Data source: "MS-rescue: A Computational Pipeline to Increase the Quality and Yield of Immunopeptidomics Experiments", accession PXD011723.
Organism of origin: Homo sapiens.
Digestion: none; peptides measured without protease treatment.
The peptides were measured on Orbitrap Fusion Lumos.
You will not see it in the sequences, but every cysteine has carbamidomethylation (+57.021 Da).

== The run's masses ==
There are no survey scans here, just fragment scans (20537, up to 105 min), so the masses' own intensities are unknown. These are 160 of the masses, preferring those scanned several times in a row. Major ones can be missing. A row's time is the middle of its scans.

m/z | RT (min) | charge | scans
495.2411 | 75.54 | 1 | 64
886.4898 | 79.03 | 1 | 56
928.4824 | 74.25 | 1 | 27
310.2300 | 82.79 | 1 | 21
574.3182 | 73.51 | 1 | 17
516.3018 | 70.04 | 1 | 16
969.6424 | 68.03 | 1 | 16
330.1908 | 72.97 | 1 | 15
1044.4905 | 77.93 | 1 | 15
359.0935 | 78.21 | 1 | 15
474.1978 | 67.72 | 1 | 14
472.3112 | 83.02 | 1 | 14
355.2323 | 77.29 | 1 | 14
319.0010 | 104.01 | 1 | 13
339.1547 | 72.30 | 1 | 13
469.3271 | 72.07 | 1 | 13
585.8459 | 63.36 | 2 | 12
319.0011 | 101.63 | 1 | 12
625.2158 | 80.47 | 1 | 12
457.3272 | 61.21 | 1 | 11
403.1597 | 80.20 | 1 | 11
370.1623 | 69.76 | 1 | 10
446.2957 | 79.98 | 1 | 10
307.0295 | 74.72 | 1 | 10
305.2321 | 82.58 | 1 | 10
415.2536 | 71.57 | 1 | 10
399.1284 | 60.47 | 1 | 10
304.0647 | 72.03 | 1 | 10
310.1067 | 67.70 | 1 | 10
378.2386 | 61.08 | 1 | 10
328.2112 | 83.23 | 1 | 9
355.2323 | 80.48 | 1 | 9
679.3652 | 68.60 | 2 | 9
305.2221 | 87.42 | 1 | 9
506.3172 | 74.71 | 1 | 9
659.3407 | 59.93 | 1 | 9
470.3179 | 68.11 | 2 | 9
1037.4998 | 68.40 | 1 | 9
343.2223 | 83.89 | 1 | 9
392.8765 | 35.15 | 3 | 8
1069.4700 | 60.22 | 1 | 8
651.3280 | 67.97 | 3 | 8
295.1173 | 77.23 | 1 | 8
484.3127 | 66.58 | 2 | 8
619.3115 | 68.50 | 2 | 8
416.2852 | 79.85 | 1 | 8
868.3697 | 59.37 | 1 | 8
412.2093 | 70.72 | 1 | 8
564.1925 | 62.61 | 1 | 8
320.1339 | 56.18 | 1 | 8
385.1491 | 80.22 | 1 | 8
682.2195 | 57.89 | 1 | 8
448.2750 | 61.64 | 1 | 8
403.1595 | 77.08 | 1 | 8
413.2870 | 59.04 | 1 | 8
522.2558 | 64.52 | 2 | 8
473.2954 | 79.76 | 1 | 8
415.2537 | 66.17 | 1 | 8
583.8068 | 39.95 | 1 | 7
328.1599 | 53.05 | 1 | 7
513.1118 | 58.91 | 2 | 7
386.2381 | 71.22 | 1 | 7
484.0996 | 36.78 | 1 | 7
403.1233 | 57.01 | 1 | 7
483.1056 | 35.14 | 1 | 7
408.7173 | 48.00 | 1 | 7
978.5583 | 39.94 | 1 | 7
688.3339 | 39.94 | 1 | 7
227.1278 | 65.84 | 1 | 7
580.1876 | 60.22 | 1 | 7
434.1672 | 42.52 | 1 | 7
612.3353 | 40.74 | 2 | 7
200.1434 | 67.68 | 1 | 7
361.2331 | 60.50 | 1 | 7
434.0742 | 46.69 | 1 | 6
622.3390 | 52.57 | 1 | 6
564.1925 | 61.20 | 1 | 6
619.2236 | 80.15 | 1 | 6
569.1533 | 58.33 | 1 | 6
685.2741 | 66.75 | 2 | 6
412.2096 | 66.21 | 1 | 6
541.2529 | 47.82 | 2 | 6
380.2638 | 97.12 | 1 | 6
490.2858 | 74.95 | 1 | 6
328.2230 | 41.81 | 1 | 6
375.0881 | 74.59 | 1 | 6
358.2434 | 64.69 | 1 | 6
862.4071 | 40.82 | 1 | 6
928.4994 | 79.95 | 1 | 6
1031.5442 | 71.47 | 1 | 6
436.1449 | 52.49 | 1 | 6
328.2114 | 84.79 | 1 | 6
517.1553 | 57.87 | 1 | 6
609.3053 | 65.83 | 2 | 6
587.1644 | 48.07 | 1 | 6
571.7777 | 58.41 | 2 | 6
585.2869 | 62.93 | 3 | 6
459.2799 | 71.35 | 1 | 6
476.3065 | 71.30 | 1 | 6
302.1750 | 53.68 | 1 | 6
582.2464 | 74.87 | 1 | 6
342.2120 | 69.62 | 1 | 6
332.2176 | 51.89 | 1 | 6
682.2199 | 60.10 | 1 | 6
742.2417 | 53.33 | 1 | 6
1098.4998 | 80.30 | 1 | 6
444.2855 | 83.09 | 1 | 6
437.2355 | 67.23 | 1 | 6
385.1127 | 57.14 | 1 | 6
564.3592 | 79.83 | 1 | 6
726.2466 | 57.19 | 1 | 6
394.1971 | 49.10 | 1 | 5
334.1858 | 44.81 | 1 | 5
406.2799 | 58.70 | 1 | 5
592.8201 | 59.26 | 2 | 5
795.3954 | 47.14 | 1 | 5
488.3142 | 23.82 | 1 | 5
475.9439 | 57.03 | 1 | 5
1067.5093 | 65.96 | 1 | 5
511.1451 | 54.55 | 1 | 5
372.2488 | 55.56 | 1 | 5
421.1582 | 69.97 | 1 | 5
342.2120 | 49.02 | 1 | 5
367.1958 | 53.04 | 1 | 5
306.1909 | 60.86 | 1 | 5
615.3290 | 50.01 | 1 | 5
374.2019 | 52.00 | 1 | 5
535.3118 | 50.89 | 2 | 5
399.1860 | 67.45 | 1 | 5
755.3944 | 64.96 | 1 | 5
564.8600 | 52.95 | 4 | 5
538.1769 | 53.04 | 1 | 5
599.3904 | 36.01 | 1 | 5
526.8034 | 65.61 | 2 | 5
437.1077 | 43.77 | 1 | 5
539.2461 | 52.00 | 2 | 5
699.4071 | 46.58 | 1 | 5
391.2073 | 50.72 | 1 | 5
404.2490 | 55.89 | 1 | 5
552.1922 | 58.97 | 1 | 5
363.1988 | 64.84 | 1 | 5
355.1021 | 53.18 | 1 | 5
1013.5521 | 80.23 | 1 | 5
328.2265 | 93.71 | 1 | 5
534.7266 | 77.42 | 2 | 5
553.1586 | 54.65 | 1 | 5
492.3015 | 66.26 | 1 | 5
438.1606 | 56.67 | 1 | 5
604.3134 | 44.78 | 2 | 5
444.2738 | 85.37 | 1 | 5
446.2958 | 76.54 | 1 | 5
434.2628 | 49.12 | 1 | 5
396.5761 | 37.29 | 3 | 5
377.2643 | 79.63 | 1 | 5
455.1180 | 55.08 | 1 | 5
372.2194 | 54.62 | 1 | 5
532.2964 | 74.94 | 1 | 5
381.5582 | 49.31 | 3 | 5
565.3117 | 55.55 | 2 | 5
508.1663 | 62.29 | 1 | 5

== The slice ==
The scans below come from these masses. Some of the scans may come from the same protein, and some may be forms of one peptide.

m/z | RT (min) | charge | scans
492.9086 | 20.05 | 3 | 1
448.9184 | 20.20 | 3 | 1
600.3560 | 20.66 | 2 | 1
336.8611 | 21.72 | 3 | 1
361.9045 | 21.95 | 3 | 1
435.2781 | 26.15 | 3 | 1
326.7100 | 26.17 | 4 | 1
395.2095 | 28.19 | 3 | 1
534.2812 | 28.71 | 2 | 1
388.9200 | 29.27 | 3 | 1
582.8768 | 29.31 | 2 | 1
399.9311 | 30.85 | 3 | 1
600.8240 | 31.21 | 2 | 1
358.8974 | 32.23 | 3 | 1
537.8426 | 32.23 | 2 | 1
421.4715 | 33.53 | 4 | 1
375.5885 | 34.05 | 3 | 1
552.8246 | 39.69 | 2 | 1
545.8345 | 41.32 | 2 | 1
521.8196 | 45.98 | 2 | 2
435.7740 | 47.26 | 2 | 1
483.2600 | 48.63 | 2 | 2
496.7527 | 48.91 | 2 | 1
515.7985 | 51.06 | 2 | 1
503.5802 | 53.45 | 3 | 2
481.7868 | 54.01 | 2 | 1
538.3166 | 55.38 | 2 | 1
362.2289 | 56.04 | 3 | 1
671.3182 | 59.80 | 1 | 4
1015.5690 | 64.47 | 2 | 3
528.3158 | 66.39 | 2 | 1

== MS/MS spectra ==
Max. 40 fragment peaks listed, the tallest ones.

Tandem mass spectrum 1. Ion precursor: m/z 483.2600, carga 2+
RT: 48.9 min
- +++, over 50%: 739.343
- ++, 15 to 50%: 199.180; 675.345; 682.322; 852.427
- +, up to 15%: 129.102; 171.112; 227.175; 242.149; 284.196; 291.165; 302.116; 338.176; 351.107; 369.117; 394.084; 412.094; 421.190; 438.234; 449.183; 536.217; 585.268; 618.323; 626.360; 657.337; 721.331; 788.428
Suggested sequence: ILGPM(+15.99)FSGK 0.99
From: Thymidine kinase, cytosolic (TK1, P04183)
Peak annotations: 129.102 y(1)-H2O, 171.112 internal LG, 199.180 a(2), 227.175 b(2), 284.196 b(3), 291.165 y(3), 302.116 internal GPM(+15.99), 438.234 y(4), 449.183 internal GPM(+15.99)F, 536.217 internal PM(+15.99)FSG, 585.268 y(5), 618.323 y(6)-CH4SO, 657.337 b(6)-H2O, 675.345 y(7)-CH4SO, 682.322 y(6), 721.331 y(7)-H2O, 739.343 y(7), 788.428 y(8)-CH4SO, 852.427 y(8)

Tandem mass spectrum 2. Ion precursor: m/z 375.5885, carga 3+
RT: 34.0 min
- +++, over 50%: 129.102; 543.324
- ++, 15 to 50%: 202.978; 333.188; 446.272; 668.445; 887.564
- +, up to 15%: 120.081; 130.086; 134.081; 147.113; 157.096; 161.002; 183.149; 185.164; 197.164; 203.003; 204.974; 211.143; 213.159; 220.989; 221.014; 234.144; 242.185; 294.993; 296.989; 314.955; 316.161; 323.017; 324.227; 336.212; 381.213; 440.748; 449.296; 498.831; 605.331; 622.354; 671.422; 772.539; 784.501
Suggested sequence: KVLLKPLTGR 0.99
From: RNA pseudouridylate synthase domain-containing protein 1 (RPUSD1, Q9UJJ7)
Peak annotations: 211.143 b(2)-NH3, 316.161 y(3)-NH3, 324.227 b(3)-NH3, 333.188 y(3), 336.212 y(6)^2, 446.272 y(4), 449.296 y(8)^2, 498.831 y(9)^2, 543.324 y(5), 671.422 y(6), 784.501 y(7)

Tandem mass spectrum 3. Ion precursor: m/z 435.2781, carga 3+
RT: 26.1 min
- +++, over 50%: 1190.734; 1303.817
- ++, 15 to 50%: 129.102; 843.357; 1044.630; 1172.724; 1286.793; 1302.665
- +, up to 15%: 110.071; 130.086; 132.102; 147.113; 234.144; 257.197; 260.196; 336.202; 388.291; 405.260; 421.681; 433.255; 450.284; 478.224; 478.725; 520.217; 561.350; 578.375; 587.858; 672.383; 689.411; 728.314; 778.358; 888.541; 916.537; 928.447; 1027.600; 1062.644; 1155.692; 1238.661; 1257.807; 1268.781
Suggested sequence: RLYKQQVKKL 0.99
From: Centrosomal protein of 70 kDa (CEP70, Q8NHQ1)
Peak annotations: 132.102 y(1), 260.196 y(2), 336.202 b(5)-H2O^2, 388.291 y(3), 405.260 a(3), 433.255 b(3), 561.350 b(4), 672.383 b(5)-NH3, 689.411 b(5), 888.541 a(7), 916.537 b(7), 1027.600 b(8)-NH3, 1044.630 b(8), 1155.692 b(9)-NH3, 1172.724 b(9), 1303.817 precursor

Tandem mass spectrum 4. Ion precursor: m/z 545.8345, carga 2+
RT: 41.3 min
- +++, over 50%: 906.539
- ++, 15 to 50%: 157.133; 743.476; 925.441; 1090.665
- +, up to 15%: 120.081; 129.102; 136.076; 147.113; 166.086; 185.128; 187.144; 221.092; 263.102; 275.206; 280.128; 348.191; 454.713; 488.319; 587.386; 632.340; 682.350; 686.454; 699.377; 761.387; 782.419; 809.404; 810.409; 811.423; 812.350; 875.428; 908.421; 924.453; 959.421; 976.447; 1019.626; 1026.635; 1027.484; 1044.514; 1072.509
Suggested sequence: ALYGVVNVKK 0.99
From: F-box only protein 21 (FBXO21, O94952)
Peak annotations: 129.102 y(1)-H2O, 136.076 Y immonium, 147.113 y(1), 157.133 a(2), 185.128 b(2), 221.092 internal YG, 275.206 y(2), 348.191 b(3), 488.319 y(4), 587.386 y(5), 686.454 y(6), 699.377 b(7)-H2O, 743.476 y(7), 906.539 y(8), 1019.626 y(9), 1090.665 precursor
Likely co-fragmented peptide: LPREGEQNF [z=2] - 166.086 y(1), 280.128 y(2), 682.350 b(6), 810.409 b(7), 924.453 b(8), 976.447 y(8)

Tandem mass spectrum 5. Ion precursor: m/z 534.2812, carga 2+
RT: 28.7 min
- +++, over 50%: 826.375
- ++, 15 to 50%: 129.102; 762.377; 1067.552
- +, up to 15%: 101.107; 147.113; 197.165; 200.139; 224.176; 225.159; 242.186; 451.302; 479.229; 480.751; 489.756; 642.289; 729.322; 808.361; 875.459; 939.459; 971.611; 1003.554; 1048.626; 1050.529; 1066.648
Suggested sequence: KLPSYGM(+15.99)QK 0.99
From: ATP-dependent DNA/RNA helicase DHX36 (DHX36, Q9H2U1)
Peak annotations: 101.107 a(1), 129.102 y(1)-H2O, 147.113 y(1), 224.176 b(2)-H2O, 225.159 b(2)-NH3, 242.186 b(2), 479.229 y(4), 642.289 y(5), 729.322 y(6), 762.377 y(7)-CH4SO, 808.361 y(7)-H2O, 826.375 y(7), 875.459 y(8)-CH4SO, 939.459 y(8), 1067.552 precursor

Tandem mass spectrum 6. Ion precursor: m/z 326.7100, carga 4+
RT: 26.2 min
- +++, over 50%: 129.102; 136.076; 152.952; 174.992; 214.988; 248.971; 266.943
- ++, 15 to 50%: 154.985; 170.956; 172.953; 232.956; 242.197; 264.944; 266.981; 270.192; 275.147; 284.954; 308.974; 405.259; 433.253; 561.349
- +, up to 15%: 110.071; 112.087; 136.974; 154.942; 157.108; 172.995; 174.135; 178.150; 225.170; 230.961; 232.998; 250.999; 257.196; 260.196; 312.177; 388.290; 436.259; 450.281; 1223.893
The same neutral mass as scan 3, at another charge and at about the same time. Shared peaks include scan 3's b(3), b(4), y(2) and y(3).
Suggested sequence: RLYKQQVKKL 0.99
From: Centrosomal protein of 70 kDa (CEP70, Q8NHQ1)
Peak annotations: 112.087 R-NH3 immonium, 136.076 Y immonium, 242.197 a(2), 260.196 y(2), 270.192 b(2), 388.290 y(3), 405.259 a(3), 433.253 b(3), 561.349 b(4)

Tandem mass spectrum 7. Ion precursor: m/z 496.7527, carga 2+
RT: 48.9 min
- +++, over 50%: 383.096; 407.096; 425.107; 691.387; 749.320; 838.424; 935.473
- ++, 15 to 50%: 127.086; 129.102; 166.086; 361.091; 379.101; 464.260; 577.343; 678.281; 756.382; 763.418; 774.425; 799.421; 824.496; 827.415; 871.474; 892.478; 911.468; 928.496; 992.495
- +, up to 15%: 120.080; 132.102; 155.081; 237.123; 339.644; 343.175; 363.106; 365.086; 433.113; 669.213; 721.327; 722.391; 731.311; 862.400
Suggested sequence: GPM(+15.99)NLRAAF 0.99
From: Transmembrane protein 177 (TMEM177, Q53S58)
Peak annotations: 120.080 F immonium, 127.086 a(2), 155.081 b(2), 166.086 y(1), 237.123 y(2), 343.175 b(6)^2, 464.260 y(4), 577.343 y(5), 691.387 y(6), 756.382 b(7), 763.418 b(8)-CH4SO, 774.425 y(7)-CH4SO, 799.421 a(8), 827.415 b(8), 838.424 y(7), 871.474 y(8)-CH4SO, 935.473 y(8), 992.495 precursor

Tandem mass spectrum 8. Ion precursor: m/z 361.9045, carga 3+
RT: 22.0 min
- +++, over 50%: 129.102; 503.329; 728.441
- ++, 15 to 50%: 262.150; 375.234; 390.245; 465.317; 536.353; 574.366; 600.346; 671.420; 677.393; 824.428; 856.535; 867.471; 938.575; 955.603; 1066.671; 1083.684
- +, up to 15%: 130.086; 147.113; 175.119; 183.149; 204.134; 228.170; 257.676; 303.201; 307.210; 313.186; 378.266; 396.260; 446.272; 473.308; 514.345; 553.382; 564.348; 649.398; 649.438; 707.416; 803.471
Suggested sequence: KVKGPALSRK 0.99
From: Gamma-interferon-inducible protein 16 (IFI16, Q16666)
Peak annotations: 129.102 y(1)-H2O, 130.086 y(1)-NH3, 147.113 y(1), 228.170 b(2), 390.245 y(3), 396.260 b(4)-NH3, 503.329 y(4), 564.348 b(6)-NH3, 574.366 y(5), 671.420 y(6), 728.441 y(7), 856.535 y(8), 938.575 y(9)-NH3, 955.603 y(9)

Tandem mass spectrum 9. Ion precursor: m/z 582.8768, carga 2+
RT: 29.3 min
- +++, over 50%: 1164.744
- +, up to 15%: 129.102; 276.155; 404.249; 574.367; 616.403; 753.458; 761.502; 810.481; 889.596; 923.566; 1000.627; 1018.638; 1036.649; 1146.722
Suggested sequence: KLLGHLVKEK 0.99
From: Aspartate--tRNA ligase, cytoplasmic (DARS1, P14868)
Peak annotations: 129.102 y(1)-H2O, 276.155 y(2), 404.249 y(3), 574.367 precursor-NH3^2, 616.403 y(5), 753.458 y(6), 761.502 b(7), 810.481 y(7), 889.596 b(8), 923.566 y(8), 1000.627 b(9)-H2O, 1018.638 b(9), 1036.649 y(9), 1164.744 precursor

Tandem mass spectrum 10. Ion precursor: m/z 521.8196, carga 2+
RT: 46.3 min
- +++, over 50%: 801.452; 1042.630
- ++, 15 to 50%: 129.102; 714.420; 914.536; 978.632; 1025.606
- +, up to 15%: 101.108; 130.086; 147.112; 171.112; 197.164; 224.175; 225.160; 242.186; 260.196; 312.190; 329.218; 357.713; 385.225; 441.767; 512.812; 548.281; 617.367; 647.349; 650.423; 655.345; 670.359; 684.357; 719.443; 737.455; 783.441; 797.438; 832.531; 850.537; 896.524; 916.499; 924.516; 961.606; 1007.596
Suggested sequence: KLSPPM(+15.99)LLK 0.99
From: Retinoblastoma-associated protein (RB1, P06400)
Peak annotations: 101.108 a(1), 129.102 y(1)-H2O, 130.086 y(1)-NH3, 147.112 y(1), 224.175 b(2)-H2O, 225.160 b(2)-NH3, 242.186 b(2), 260.196 y(2), 312.190 b(3)-NH3, 329.218 b(3), 357.713 y(6)^2, 512.812 precursor-H2O^2, 617.367 y(5), 650.423 y(6)-CH4SO, 670.359 b(6), 714.420 y(6), 719.443 b(7)-CH4SO, 737.455 y(7)-CH4SO, 783.441 b(7), 801.452 y(7), 832.531 b(8)-CH4SO, 850.537 y(8)-CH4SO, 896.524 b(8), 914.536 y(8), 1042.630 precursor

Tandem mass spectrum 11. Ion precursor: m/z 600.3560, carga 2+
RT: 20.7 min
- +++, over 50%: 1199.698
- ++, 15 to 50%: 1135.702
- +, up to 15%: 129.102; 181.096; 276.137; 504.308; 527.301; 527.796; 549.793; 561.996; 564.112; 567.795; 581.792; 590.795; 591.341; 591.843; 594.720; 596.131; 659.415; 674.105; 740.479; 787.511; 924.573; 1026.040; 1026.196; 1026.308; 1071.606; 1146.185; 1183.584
Suggested sequence: KM(+15.99)HKSGVLRK 0.99
From: Sterol regulatory element-binding protein 2 (SREBF2, Q12772)
Peak annotations: 129.102 y(1)-H2O, 276.137 b(2), 527.301 b(9)^2, 527.796 y(9)-NH3^2, 591.341 precursor-H2O^2, 591.843 precursor-NH3^2, 659.415 y(6), 787.511 y(7), 924.573 y(8), 1071.606 y(9), 1199.698 precursor

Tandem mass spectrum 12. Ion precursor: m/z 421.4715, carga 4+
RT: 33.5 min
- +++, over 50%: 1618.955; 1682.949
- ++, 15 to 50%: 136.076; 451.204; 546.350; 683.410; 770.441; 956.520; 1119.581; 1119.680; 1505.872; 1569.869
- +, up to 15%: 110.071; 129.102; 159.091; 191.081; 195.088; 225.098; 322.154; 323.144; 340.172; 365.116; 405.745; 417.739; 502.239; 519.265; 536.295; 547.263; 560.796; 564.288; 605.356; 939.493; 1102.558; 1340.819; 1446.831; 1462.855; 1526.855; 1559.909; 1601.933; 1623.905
Suggested sequence: GHQQLYWSHPRKF-(-0.98) 0.99
From: Small ribosomal subunit protein uS14 (RPS29, P62273)
Peak annotations: 110.071 H immonium, 136.076 Y immonium, 159.091 W immonium, 195.088 b(2), 323.144 b(3), 451.204 b(4), 536.295 a(5), 546.350 y(4), 547.263 b(5)-NH3, 564.288 b(5), 683.410 y(5), 770.441 y(6), 939.493 y(7)-NH3, 956.520 y(7), 1102.558 y(8)-NH3, 1119.581 y(8)

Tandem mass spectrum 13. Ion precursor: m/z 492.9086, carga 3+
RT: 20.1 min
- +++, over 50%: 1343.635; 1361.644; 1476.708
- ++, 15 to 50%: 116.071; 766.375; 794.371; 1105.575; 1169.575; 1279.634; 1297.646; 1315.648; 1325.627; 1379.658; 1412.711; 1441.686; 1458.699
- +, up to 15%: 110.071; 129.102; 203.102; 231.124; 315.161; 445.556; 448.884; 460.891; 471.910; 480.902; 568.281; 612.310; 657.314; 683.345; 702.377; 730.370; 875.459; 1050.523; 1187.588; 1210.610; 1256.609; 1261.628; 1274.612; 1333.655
Suggested sequence: PQRM(+15.99)GAHAGKHSSP 0.98
From: Pre-mRNA-splicing factor RBM22 (RBM22, Q9NW64)
Peak annotations: 110.071 H immonium, 116.071 y(1), 203.102 y(2), 612.310 y(6), 657.314 b(6), 683.345 y(7), 730.370 b(7)-CH4SO, 766.375 a(7), 794.371 b(7), 1050.523 b(10), 1169.575 b(11)-H2O, 1187.588 b(11), 1210.610 b(12)-CH4SO, 1256.609 b(12)-H2O, 1274.612 b(12), 1297.646 b(13)-CH4SO, 1333.655 a(13), 1343.635 b(13)-H2O, 1361.644 b(13), 1379.658 y(13), 1476.708 precursor

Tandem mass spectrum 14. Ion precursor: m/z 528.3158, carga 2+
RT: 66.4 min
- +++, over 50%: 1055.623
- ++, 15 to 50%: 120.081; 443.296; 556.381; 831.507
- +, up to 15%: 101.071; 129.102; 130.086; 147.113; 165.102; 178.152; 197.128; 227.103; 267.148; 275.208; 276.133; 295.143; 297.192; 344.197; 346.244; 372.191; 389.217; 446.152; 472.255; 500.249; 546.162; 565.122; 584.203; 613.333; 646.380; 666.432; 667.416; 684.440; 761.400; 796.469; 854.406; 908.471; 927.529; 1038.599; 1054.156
Suggested sequence: (-17.03)-QLFQLPAKK 0.99
From: Mortality factor 4-like protein 2 (MORF4L2, Q15014)
Peak annotations: 101.071 Q immonium, 120.081 F immonium, 129.102 y(1)-H2O, 130.086 y(1)-NH3, 147.113 y(1), 197.128 a(2), 275.208 y(2), 276.133 internal FQ, 297.192 internal PAK, 344.197 a(3), 346.244 y(3), 372.191 b(3), 389.217 internal LFQ, 443.296 y(4), 472.255 a(4), 500.249 b(4), 556.381 y(5), 613.333 b(5), 667.416 y(6)-NH3, 684.440 y(6), 831.507 y(7), 1055.623 precursor

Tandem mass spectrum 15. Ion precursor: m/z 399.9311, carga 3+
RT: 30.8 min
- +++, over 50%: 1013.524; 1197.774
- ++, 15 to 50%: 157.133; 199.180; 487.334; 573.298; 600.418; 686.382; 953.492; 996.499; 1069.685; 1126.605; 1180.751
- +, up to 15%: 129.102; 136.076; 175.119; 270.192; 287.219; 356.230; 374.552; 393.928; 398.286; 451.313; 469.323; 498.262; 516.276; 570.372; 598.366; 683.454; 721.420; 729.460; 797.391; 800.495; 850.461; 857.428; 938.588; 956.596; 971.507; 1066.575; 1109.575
Suggested sequence: RLKAELARLK 0.99
From: 28S rRNA (cytosine-C(5))-methyltransferase (NSUN5, Q96P11)
Peak annotations: 129.102 y(1)-H2O, 270.192 b(2), 356.230 b(6)^2, 393.928 precursor-H2O^3, 398.286 b(3), 451.313 b(4)-H2O, 469.323 b(4), 487.334 y(4), 570.372 a(5), 598.366 b(5), 600.418 y(5), 729.460 y(6), 800.495 y(7), 938.588 b(8), 1197.774 precursor

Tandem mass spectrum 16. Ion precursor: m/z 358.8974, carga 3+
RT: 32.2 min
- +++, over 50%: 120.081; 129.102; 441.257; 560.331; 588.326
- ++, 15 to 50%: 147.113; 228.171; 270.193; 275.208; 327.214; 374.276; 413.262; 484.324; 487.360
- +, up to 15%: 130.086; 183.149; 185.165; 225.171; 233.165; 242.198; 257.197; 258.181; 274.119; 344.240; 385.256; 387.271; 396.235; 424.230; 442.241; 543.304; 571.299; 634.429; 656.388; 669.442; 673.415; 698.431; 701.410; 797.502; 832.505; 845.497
Suggested sequence: RIGNFIVKK 0.99
From: Sorbitol dehydrogenase (SORD, Q00796)
Peak annotations: 120.081 F immonium, 129.102 y(1)-H2O, 130.086 y(1)-NH3, 147.113 y(1), 228.171 internal VK, 242.198 a(2), 257.197 y(2)-H2O, 258.181 y(2)-NH3, 270.193 b(2), 275.208 y(2), 327.214 b(3), 374.276 y(3), 413.262 a(4), 424.230 b(4)-NH3, 441.257 b(4), 487.360 y(4), 560.331 a(5), 571.299 b(5)-NH3, 588.326 b(5), 634.429 y(5), 673.415 a(6), 701.410 b(6)

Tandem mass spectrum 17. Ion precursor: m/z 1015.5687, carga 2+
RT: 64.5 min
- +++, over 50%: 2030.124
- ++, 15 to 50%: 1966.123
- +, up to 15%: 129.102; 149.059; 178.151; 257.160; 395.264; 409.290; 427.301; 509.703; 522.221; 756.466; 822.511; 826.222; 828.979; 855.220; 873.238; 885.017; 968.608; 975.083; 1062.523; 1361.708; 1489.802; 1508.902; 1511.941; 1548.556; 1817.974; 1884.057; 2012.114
Suggested sequence: LVSIQKSIVSRSPIM(+15.99)IDQ 0.90
From: Fibrous sheath-interacting protein 2 (FSIP2, Q5CZC0)
Peak annotations: 395.264 b(4)-H2O, 522.221 y(4), 756.466 b(7), 885.017 b(16)^2, 968.608 b(9), 1062.523 y(9), 1361.708 y(12), 1489.802 y(13), 1508.902 b(14), 1817.974 y(16), 1884.057 b(17), 2030.124 precursor

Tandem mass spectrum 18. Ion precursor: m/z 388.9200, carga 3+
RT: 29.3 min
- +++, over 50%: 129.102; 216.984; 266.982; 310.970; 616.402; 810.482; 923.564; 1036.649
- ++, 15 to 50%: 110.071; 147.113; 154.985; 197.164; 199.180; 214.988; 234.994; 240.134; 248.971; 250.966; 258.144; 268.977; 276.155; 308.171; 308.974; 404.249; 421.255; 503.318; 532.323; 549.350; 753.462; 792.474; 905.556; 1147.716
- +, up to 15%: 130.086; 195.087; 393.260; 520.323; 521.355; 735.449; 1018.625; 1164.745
The same neutral mass as scan 9, at another charge and at about the same time. The peaks in common include scan 9's y(2), y(3), y(5), y(6), y(7), y(8) and y(9).
Suggested sequence: KLLGHLVKEK 0.99
From: Aspartate--tRNA ligase, cytoplasmic (DARS1, P14868)
Peak annotations: 110.071 H immonium, 129.102 y(1)-H2O, 130.086 y(1)-NH3, 147.113 y(1), 195.087 internal GH, 258.144 y(2)-H2O, 276.155 y(2), 308.171 internal LGH, 404.249 y(3), 421.255 internal LLGH, 503.318 y(4), 521.355 a(5), 532.323 b(5)-NH3, 549.350 b(5), 616.402 y(5), 735.449 y(6)-H2O, 753.462 y(6), 792.474 y(7)-H2O, 810.482 y(7), 905.556 y(8)-H2O, 923.564 y(8), 1036.649 y(9), 1164.745 precursor

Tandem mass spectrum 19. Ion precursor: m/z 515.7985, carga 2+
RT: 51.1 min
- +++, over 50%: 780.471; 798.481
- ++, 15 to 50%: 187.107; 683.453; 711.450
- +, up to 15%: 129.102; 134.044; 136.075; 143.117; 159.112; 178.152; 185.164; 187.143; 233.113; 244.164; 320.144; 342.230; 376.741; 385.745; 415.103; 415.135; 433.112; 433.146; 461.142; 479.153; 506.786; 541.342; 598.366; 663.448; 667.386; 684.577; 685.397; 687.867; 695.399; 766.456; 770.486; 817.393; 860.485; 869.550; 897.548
Suggested sequence: VARTIGISVD 0.95
From: Large ribosomal subunit protein eL13 (RPL13, P26373)
Peak annotations: 134.044 y(1), 143.117 a(2), 159.112 internal SV-CO, 187.107 internal SV, 233.113 y(2), 320.144 y(3), 506.786 precursor-H2O^2, 541.342 b(5), 598.366 b(6), 683.453 a(7), 711.450 b(7), 770.486 a(8), 780.471 b(8)-H2O, 798.481 b(8), 860.485 y(8), 869.550 a(9), 897.548 b(9)

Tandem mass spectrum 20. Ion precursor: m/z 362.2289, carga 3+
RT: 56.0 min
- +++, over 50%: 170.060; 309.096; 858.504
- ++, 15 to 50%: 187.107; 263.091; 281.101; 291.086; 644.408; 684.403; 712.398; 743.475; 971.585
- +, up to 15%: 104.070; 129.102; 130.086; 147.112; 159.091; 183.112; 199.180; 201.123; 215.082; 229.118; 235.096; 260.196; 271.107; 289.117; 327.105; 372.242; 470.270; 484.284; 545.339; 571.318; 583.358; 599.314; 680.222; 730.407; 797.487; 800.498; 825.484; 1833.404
Suggested sequence: ILDVVRELK 0.95
From: Protein zyg-11 homolog B (ZYG11B, Q9C0D3)
Peak annotations: 129.102 y(1)-H2O, 130.086 y(1)-NH3, 147.112 y(1), 199.180 a(2), 260.196 y(2), 372.242 y(6)^2, 470.270 internal DVVR, 484.284 internal VVRE, 545.339 y(4), 644.408 y(5), 743.475 y(6), 797.487 a(7), 825.484 b(7), 858.504 y(7), 971.585 y(8)

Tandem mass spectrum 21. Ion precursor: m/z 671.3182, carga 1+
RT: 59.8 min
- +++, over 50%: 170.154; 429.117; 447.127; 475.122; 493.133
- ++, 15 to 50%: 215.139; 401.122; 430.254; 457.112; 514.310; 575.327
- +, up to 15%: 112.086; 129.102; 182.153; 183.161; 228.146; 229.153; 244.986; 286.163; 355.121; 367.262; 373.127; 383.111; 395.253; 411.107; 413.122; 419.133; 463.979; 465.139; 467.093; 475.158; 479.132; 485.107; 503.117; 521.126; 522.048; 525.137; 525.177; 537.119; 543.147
Suggested sequence: GMGGPGPV 0.60; alternatively other 0.40
From: B-cell CLL/lymphoma 9 protein (BCL9, O00512), if the peptide is right
Peak annotations: 215.139 y(2)

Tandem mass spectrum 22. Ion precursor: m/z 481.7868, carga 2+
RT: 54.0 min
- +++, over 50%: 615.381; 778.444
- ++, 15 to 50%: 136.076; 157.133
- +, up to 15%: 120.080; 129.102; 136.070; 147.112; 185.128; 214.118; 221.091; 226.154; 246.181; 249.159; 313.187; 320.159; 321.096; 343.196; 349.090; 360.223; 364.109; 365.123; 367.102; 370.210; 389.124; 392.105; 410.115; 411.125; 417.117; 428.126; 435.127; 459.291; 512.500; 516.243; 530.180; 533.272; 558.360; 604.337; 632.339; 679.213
Against scan 4, this peptide measures about 128.10 Da lighter. The peaks in common include scan 4's b(2) and y(1). Shifted by that mass: scan 4's y(4) to 360.223 (y(3) here), y(5) to 459.291 (y(4) here), y(6) to 558.360 (y(5) here), y(7) to 615.381 (y(6) here), y(8) to 778.444 (y(7) here).
Suggested sequence: ALYGVVNVK 0.99
From: F-box only protein 21 (FBXO21, O94952)
Peak annotations: 129.102 y(1)-H2O, 136.076 Y immonium, 147.112 y(1), 157.133 a(2), 185.128 b(2), 214.118 internal VN, 221.091 internal YG, 246.181 y(2), 313.187 internal VVN, 320.159 internal YGV, 343.196 y(3)-NH3, 360.223 y(3), 370.210 internal GVVN, 459.291 y(4), 558.360 y(5), 615.381 y(6), 778.444 y(7)

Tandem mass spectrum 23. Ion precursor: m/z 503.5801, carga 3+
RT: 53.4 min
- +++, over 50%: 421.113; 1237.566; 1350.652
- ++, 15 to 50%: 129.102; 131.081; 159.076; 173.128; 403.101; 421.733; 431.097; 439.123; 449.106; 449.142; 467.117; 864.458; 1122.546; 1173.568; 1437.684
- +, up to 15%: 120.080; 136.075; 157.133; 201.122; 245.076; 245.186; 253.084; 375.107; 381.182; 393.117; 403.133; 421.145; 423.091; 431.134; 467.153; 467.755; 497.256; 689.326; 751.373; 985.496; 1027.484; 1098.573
Suggested sequence: ASLDEELDRVKM(+15.99)S 0.99
From: Stomatin-like protein 2, mitochondrial (STOML2, Q9UJZ1)
Peak annotations: 131.081 a(2), 159.076 b(2), 253.084 y(2), 381.182 y(3), 497.256 y(8)^2, 751.373 y(6), 864.458 y(7), 1122.546 y(9), 1173.568 y(10)-CH4SO, 1237.566 y(10), 1350.652 y(11), 1437.684 y(12)

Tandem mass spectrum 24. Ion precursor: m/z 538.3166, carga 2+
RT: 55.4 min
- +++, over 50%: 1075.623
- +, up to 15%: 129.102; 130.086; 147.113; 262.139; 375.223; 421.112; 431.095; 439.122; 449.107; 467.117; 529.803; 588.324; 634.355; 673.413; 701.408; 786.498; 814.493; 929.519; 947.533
Suggested sequence: RLFGNILDK 0.99
From: DNA (cytosine-5)-methyltransferase 1 (DNMT1, P26358)
Peak annotations: 129.102 y(1)-H2O, 130.086 y(1)-NH3, 147.113 y(1), 262.139 y(2), 375.223 y(3), 529.803 precursor-NH3^2, 588.324 b(5), 673.413 a(6), 701.408 b(6), 786.498 a(7), 814.493 b(7), 929.519 b(8), 1075.623 precursor

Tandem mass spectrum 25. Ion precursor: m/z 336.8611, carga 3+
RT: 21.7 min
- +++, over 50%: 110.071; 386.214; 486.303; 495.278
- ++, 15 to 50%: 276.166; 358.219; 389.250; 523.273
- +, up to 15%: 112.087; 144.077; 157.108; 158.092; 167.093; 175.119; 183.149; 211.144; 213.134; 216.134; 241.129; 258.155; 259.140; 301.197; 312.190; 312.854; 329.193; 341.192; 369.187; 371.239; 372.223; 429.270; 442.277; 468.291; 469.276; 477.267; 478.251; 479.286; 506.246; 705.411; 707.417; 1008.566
Suggested sequence: RTAGHPLTR 0.99
From: Tyrosine-protein phosphatase non-receptor type 7 (PTPN7, P35236)
Peak annotations: 110.071 H immonium, 112.087 R-NH3 immonium, 157.108 y(1)-H2O, 158.092 y(1)-NH3, 175.119 y(1), 183.149 internal PL-CO, 211.144 internal PL, 241.129 b(2)-NH3, 258.155 b(2), 259.140 y(2)-NH3, 276.166 y(2), 301.197 a(3), 312.190 internal PLT, 329.193 b(3), 358.219 a(4), 369.187 b(4)-NH3, 371.239 y(3)-H2O, 372.223 y(3)-NH3, 386.214 b(4), 389.250 y(3), 468.291 y(4)-H2O, 469.276 y(4)-NH3, 486.303 y(4), 495.278 a(5), 506.246 b(5)-NH3, 523.273 b(5), 1008.566 precursor

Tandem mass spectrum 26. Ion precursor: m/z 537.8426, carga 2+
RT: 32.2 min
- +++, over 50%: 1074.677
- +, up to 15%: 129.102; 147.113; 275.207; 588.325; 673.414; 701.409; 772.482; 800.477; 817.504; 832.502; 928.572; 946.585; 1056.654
Same neutral mass as scan 16, in a different charge state and at about the same time. Shared peaks include scan 16's b(5), b(6), y(1) and y(2).
Suggested sequence: RIGNFIVKK 0.99
From: Sorbitol dehydrogenase (SORD, Q00796)
Peak annotations: 129.102 y(1)-H2O, 147.113 y(1), 275.207 y(2), 588.325 b(5), 673.414 a(6), 701.409 b(6), 772.482 a(7), 800.477 b(7), 928.572 b(8), 1074.677 precursor

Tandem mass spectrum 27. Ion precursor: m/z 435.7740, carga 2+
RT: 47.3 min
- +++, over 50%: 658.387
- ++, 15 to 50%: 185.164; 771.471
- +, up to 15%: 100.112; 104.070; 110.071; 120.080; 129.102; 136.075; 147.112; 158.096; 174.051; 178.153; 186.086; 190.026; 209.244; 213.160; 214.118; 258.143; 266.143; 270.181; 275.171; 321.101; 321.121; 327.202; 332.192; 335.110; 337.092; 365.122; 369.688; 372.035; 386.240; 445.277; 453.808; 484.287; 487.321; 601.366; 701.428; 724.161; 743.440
Suggested sequence: VLGGVLGQK 0.99
From: Adenylate cyclase type 3 (ADCY3, O60266)
Peak annotations: 129.102 y(1)-H2O, 147.112 y(1), 185.164 a(2), 186.086 internal GQ, 213.160 b(2), 214.118 internal GGV, 258.143 y(2)-NH3, 270.181 b(3), 275.171 y(2), 327.202 b(4), 332.192 y(3), 386.240 y(8)^2, 445.277 y(4), 601.366 y(6), 658.387 y(7), 771.471 y(8)

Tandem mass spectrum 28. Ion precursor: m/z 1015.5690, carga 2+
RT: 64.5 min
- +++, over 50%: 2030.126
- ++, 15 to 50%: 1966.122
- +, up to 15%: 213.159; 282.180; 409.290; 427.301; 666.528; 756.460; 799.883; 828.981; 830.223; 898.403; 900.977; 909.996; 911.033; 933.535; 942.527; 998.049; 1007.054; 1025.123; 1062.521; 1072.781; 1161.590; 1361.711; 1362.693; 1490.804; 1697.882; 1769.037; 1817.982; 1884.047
The same precursor as scan 17 and at about the same time. Recurring here: that scan's b(7), b(17), y(9), y(12) and y(16).
Suggested sequence: LVSIQKSIVSRSPIM(+15.99)IDQ 0.90
From: Fibrous sheath-interacting protein 2 (FSIP2, Q5CZC0)
Peak annotations: 213.159 b(2), 282.180 b(3)-H2O, 756.460 b(7), 900.977 y(16)-NH3^2, 933.535 b(17)-H2O^2, 942.527 b(17)^2, 1007.054 precursor-NH3^2, 1062.521 y(9), 1161.590 y(10), 1361.711 y(12), 1769.037 b(16), 1817.982 y(16), 1884.047 b(17), 2030.126 precursor

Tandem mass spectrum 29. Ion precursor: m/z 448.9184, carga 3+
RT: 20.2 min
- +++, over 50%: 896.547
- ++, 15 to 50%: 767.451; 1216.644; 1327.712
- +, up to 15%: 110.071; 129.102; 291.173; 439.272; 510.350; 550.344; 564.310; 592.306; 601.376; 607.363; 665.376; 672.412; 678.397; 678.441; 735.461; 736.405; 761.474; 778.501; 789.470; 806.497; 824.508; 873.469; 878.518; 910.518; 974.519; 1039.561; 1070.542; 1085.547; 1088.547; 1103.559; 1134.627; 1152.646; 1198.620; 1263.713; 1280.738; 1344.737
Suggested sequence: KLETHASM(+15.99)RKK 0.90
From: Ran-binding protein 6 (RANBP6, O60518)
Peak annotations: 110.071 H immonium, 129.102 y(1)-H2O, 592.306 b(5)-NH3, 601.376 y(5)-CH4SO, 665.376 y(5), 672.412 y(6)-CH4SO, 736.405 y(6), 873.469 y(7), 910.518 y(8)-CH4SO, 974.519 y(8), 1039.561 y(9)-CH4SO, 1070.542 b(9), 1085.547 y(9)-H2O, 1103.559 y(9), 1134.627 b(10)-CH4SO, 1152.646 y(10)-CH4SO, 1198.620 b(10), 1216.644 y(10), 1344.737 precursor
Likely co-fragmented peptide: KPRKPAGAA [z=2] - 510.350 b(4), 678.441 b(6), 735.461 b(7), 767.451 y(8), 806.497 b(8)

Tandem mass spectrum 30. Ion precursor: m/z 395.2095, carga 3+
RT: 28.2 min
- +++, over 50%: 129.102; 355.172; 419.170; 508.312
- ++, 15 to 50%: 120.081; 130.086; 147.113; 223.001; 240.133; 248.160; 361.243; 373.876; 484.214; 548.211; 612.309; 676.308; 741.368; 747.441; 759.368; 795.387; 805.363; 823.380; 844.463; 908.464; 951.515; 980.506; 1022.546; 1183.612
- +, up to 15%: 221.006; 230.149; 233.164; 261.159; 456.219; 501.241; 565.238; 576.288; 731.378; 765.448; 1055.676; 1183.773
Suggested sequence: RM(+15.99)DEKFLTK 0.99
From: Centrosome-associated protein 350 (CEP350, Q5VT06)
Peak annotations: 120.081 F immonium, 129.102 y(1)-H2O, 130.086 y(1)-NH3, 147.113 y(1), 230.149 y(2)-H2O, 233.164 internal FL-CO, 248.160 y(2), 261.159 internal FL, 355.172 b(3)-CH4SO, 361.243 y(3), 373.876 precursor-CH4SO^3, 419.170 b(3), 484.214 b(4)-CH4SO, 508.312 y(4), 548.211 b(4), 612.309 b(5)-CH4SO, 676.308 b(5), 747.441 y(6)-H2O, 765.448 y(6), 805.363 b(6)-H2O, 823.380 b(6), 1183.612 precursor

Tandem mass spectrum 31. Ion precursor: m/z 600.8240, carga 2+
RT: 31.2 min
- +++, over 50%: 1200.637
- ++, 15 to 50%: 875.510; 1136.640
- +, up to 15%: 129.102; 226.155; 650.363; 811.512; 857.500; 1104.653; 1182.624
Suggested sequence: (-17.03)-QVDPKKRISM(+15.99) 0.60; alternatively other 0.40
From: Maternal embryonic leucine zipper kinase (MELK, Q14680), if the peptide is right
Peak annotations: 650.363 y(5), 811.512 y(7)-CH4SO, 857.500 y(7)-H2O, 875.510 y(7), 1200.637 precursor

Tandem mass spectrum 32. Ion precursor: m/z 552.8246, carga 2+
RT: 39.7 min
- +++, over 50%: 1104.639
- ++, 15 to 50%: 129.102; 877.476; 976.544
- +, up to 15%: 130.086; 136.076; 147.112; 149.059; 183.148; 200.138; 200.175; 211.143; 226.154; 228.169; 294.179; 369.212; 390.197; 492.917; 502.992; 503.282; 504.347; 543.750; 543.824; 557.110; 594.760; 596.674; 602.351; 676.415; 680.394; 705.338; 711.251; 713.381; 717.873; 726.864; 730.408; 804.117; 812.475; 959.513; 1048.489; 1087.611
Suggested sequence: KVFQVLNEK 0.99
From: Dual specificity protein kinase TTK (TTK, P33981)
Peak annotations: 129.102 y(1)-H2O, 130.086 y(1)-NH3, 147.112 y(1), 200.175 a(2), 211.143 b(2)-NH3, 228.169 b(2), 390.197 y(3), 503.282 y(4), 543.824 precursor-H2O^2, 602.351 y(5), 713.381 y(6)-NH3, 730.408 y(6), 812.475 b(7)-NH3, 877.476 y(7), 959.513 y(8)-NH3, 976.544 y(8), 1104.639 precursor

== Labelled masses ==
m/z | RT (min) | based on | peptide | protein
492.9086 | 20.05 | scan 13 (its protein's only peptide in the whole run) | PQRM(+15.99)GAHAGKHSSP | RBM22 (rests on one peptide)
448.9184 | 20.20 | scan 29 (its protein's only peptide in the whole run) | KLETHASM(+15.99)RKK | RANBP6 (rests on one peptide)
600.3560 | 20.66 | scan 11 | KM(+15.99)HKSGVLRK | SREBF2
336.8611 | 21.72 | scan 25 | RTAGHPLTR | PTPN7
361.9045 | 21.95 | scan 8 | KVKGPALSRK | IFI16
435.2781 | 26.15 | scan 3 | RLYKQQVKKL | CEP70
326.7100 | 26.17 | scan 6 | RLYKQQVKKL | CEP70
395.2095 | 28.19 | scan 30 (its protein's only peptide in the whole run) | RM(+15.99)DEKFLTK | CEP350 (rests on one peptide)
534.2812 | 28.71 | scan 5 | KLPSYGM(+15.99)QK | DHX36
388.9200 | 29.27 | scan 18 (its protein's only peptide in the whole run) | KLLGHLVKEK | DARS1 (rests on one peptide)
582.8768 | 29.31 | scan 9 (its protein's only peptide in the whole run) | KLLGHLVKEK | DARS1 (rests on one peptide)
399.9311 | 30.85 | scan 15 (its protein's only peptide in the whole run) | RLKAELARLK | NSUN5 (rests on one peptide)
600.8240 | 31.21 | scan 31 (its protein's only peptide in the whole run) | (-17.03)-QVDPKKRISM(+15.99) (uncertain) | MELK, if the peptide is right (rests on one peptide)
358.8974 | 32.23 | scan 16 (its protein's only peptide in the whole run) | RIGNFIVKK | SORD (rests on one peptide)
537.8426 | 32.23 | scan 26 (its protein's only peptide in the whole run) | RIGNFIVKK | SORD (rests on one peptide)
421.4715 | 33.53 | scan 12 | GHQQLYWSHPRKF-(-0.98) | RPS29
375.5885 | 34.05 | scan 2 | KVLLKPLTGR | RPUSD1
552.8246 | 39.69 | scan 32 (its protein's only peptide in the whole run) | KVFQVLNEK | TTK (rests on one peptide)
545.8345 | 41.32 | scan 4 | ALYGVVNVKK | FBXO21
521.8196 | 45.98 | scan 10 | KLSPPM(+15.99)LLK | RB1
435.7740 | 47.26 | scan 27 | VLGGVLGQK | ADCY3
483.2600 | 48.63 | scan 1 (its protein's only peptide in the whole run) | ILGPM(+15.99)FSGK | TK1 (rests on one peptide)
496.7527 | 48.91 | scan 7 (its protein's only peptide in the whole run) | GPM(+15.99)NLRAAF | TMEM177 (rests on one peptide)
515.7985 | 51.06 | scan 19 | VARTIGISVD | RPL13
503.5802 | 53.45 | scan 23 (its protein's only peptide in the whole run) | ASLDEELDRVKM(+15.99)S | STOML2 (rests on one peptide)
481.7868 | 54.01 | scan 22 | ALYGVVNVK | FBXO21
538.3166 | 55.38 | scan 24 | RLFGNILDK | DNMT1
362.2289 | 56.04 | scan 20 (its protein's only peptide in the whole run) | ILDVVRELK | ZYG11B (rests on one peptide)
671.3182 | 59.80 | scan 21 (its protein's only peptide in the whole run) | GMGGPGPV (uncertain) | BCL9, if the peptide is right (rests on one peptide)
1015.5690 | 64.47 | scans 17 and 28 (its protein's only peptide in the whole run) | LVSIQKSIVSRSPIM(+15.99)IDQ | FSIP2 (rests on one peptide)
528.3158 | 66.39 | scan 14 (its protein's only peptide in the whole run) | (-17.03)-QLFQLPAKK | MORF4L2 (rests on one peptide)

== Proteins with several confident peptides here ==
- Scans 4 and 22: 2 peptides of F-box only protein 21 (FBXO21, O94952). These scans cover residues 374-383 of its 628 residues.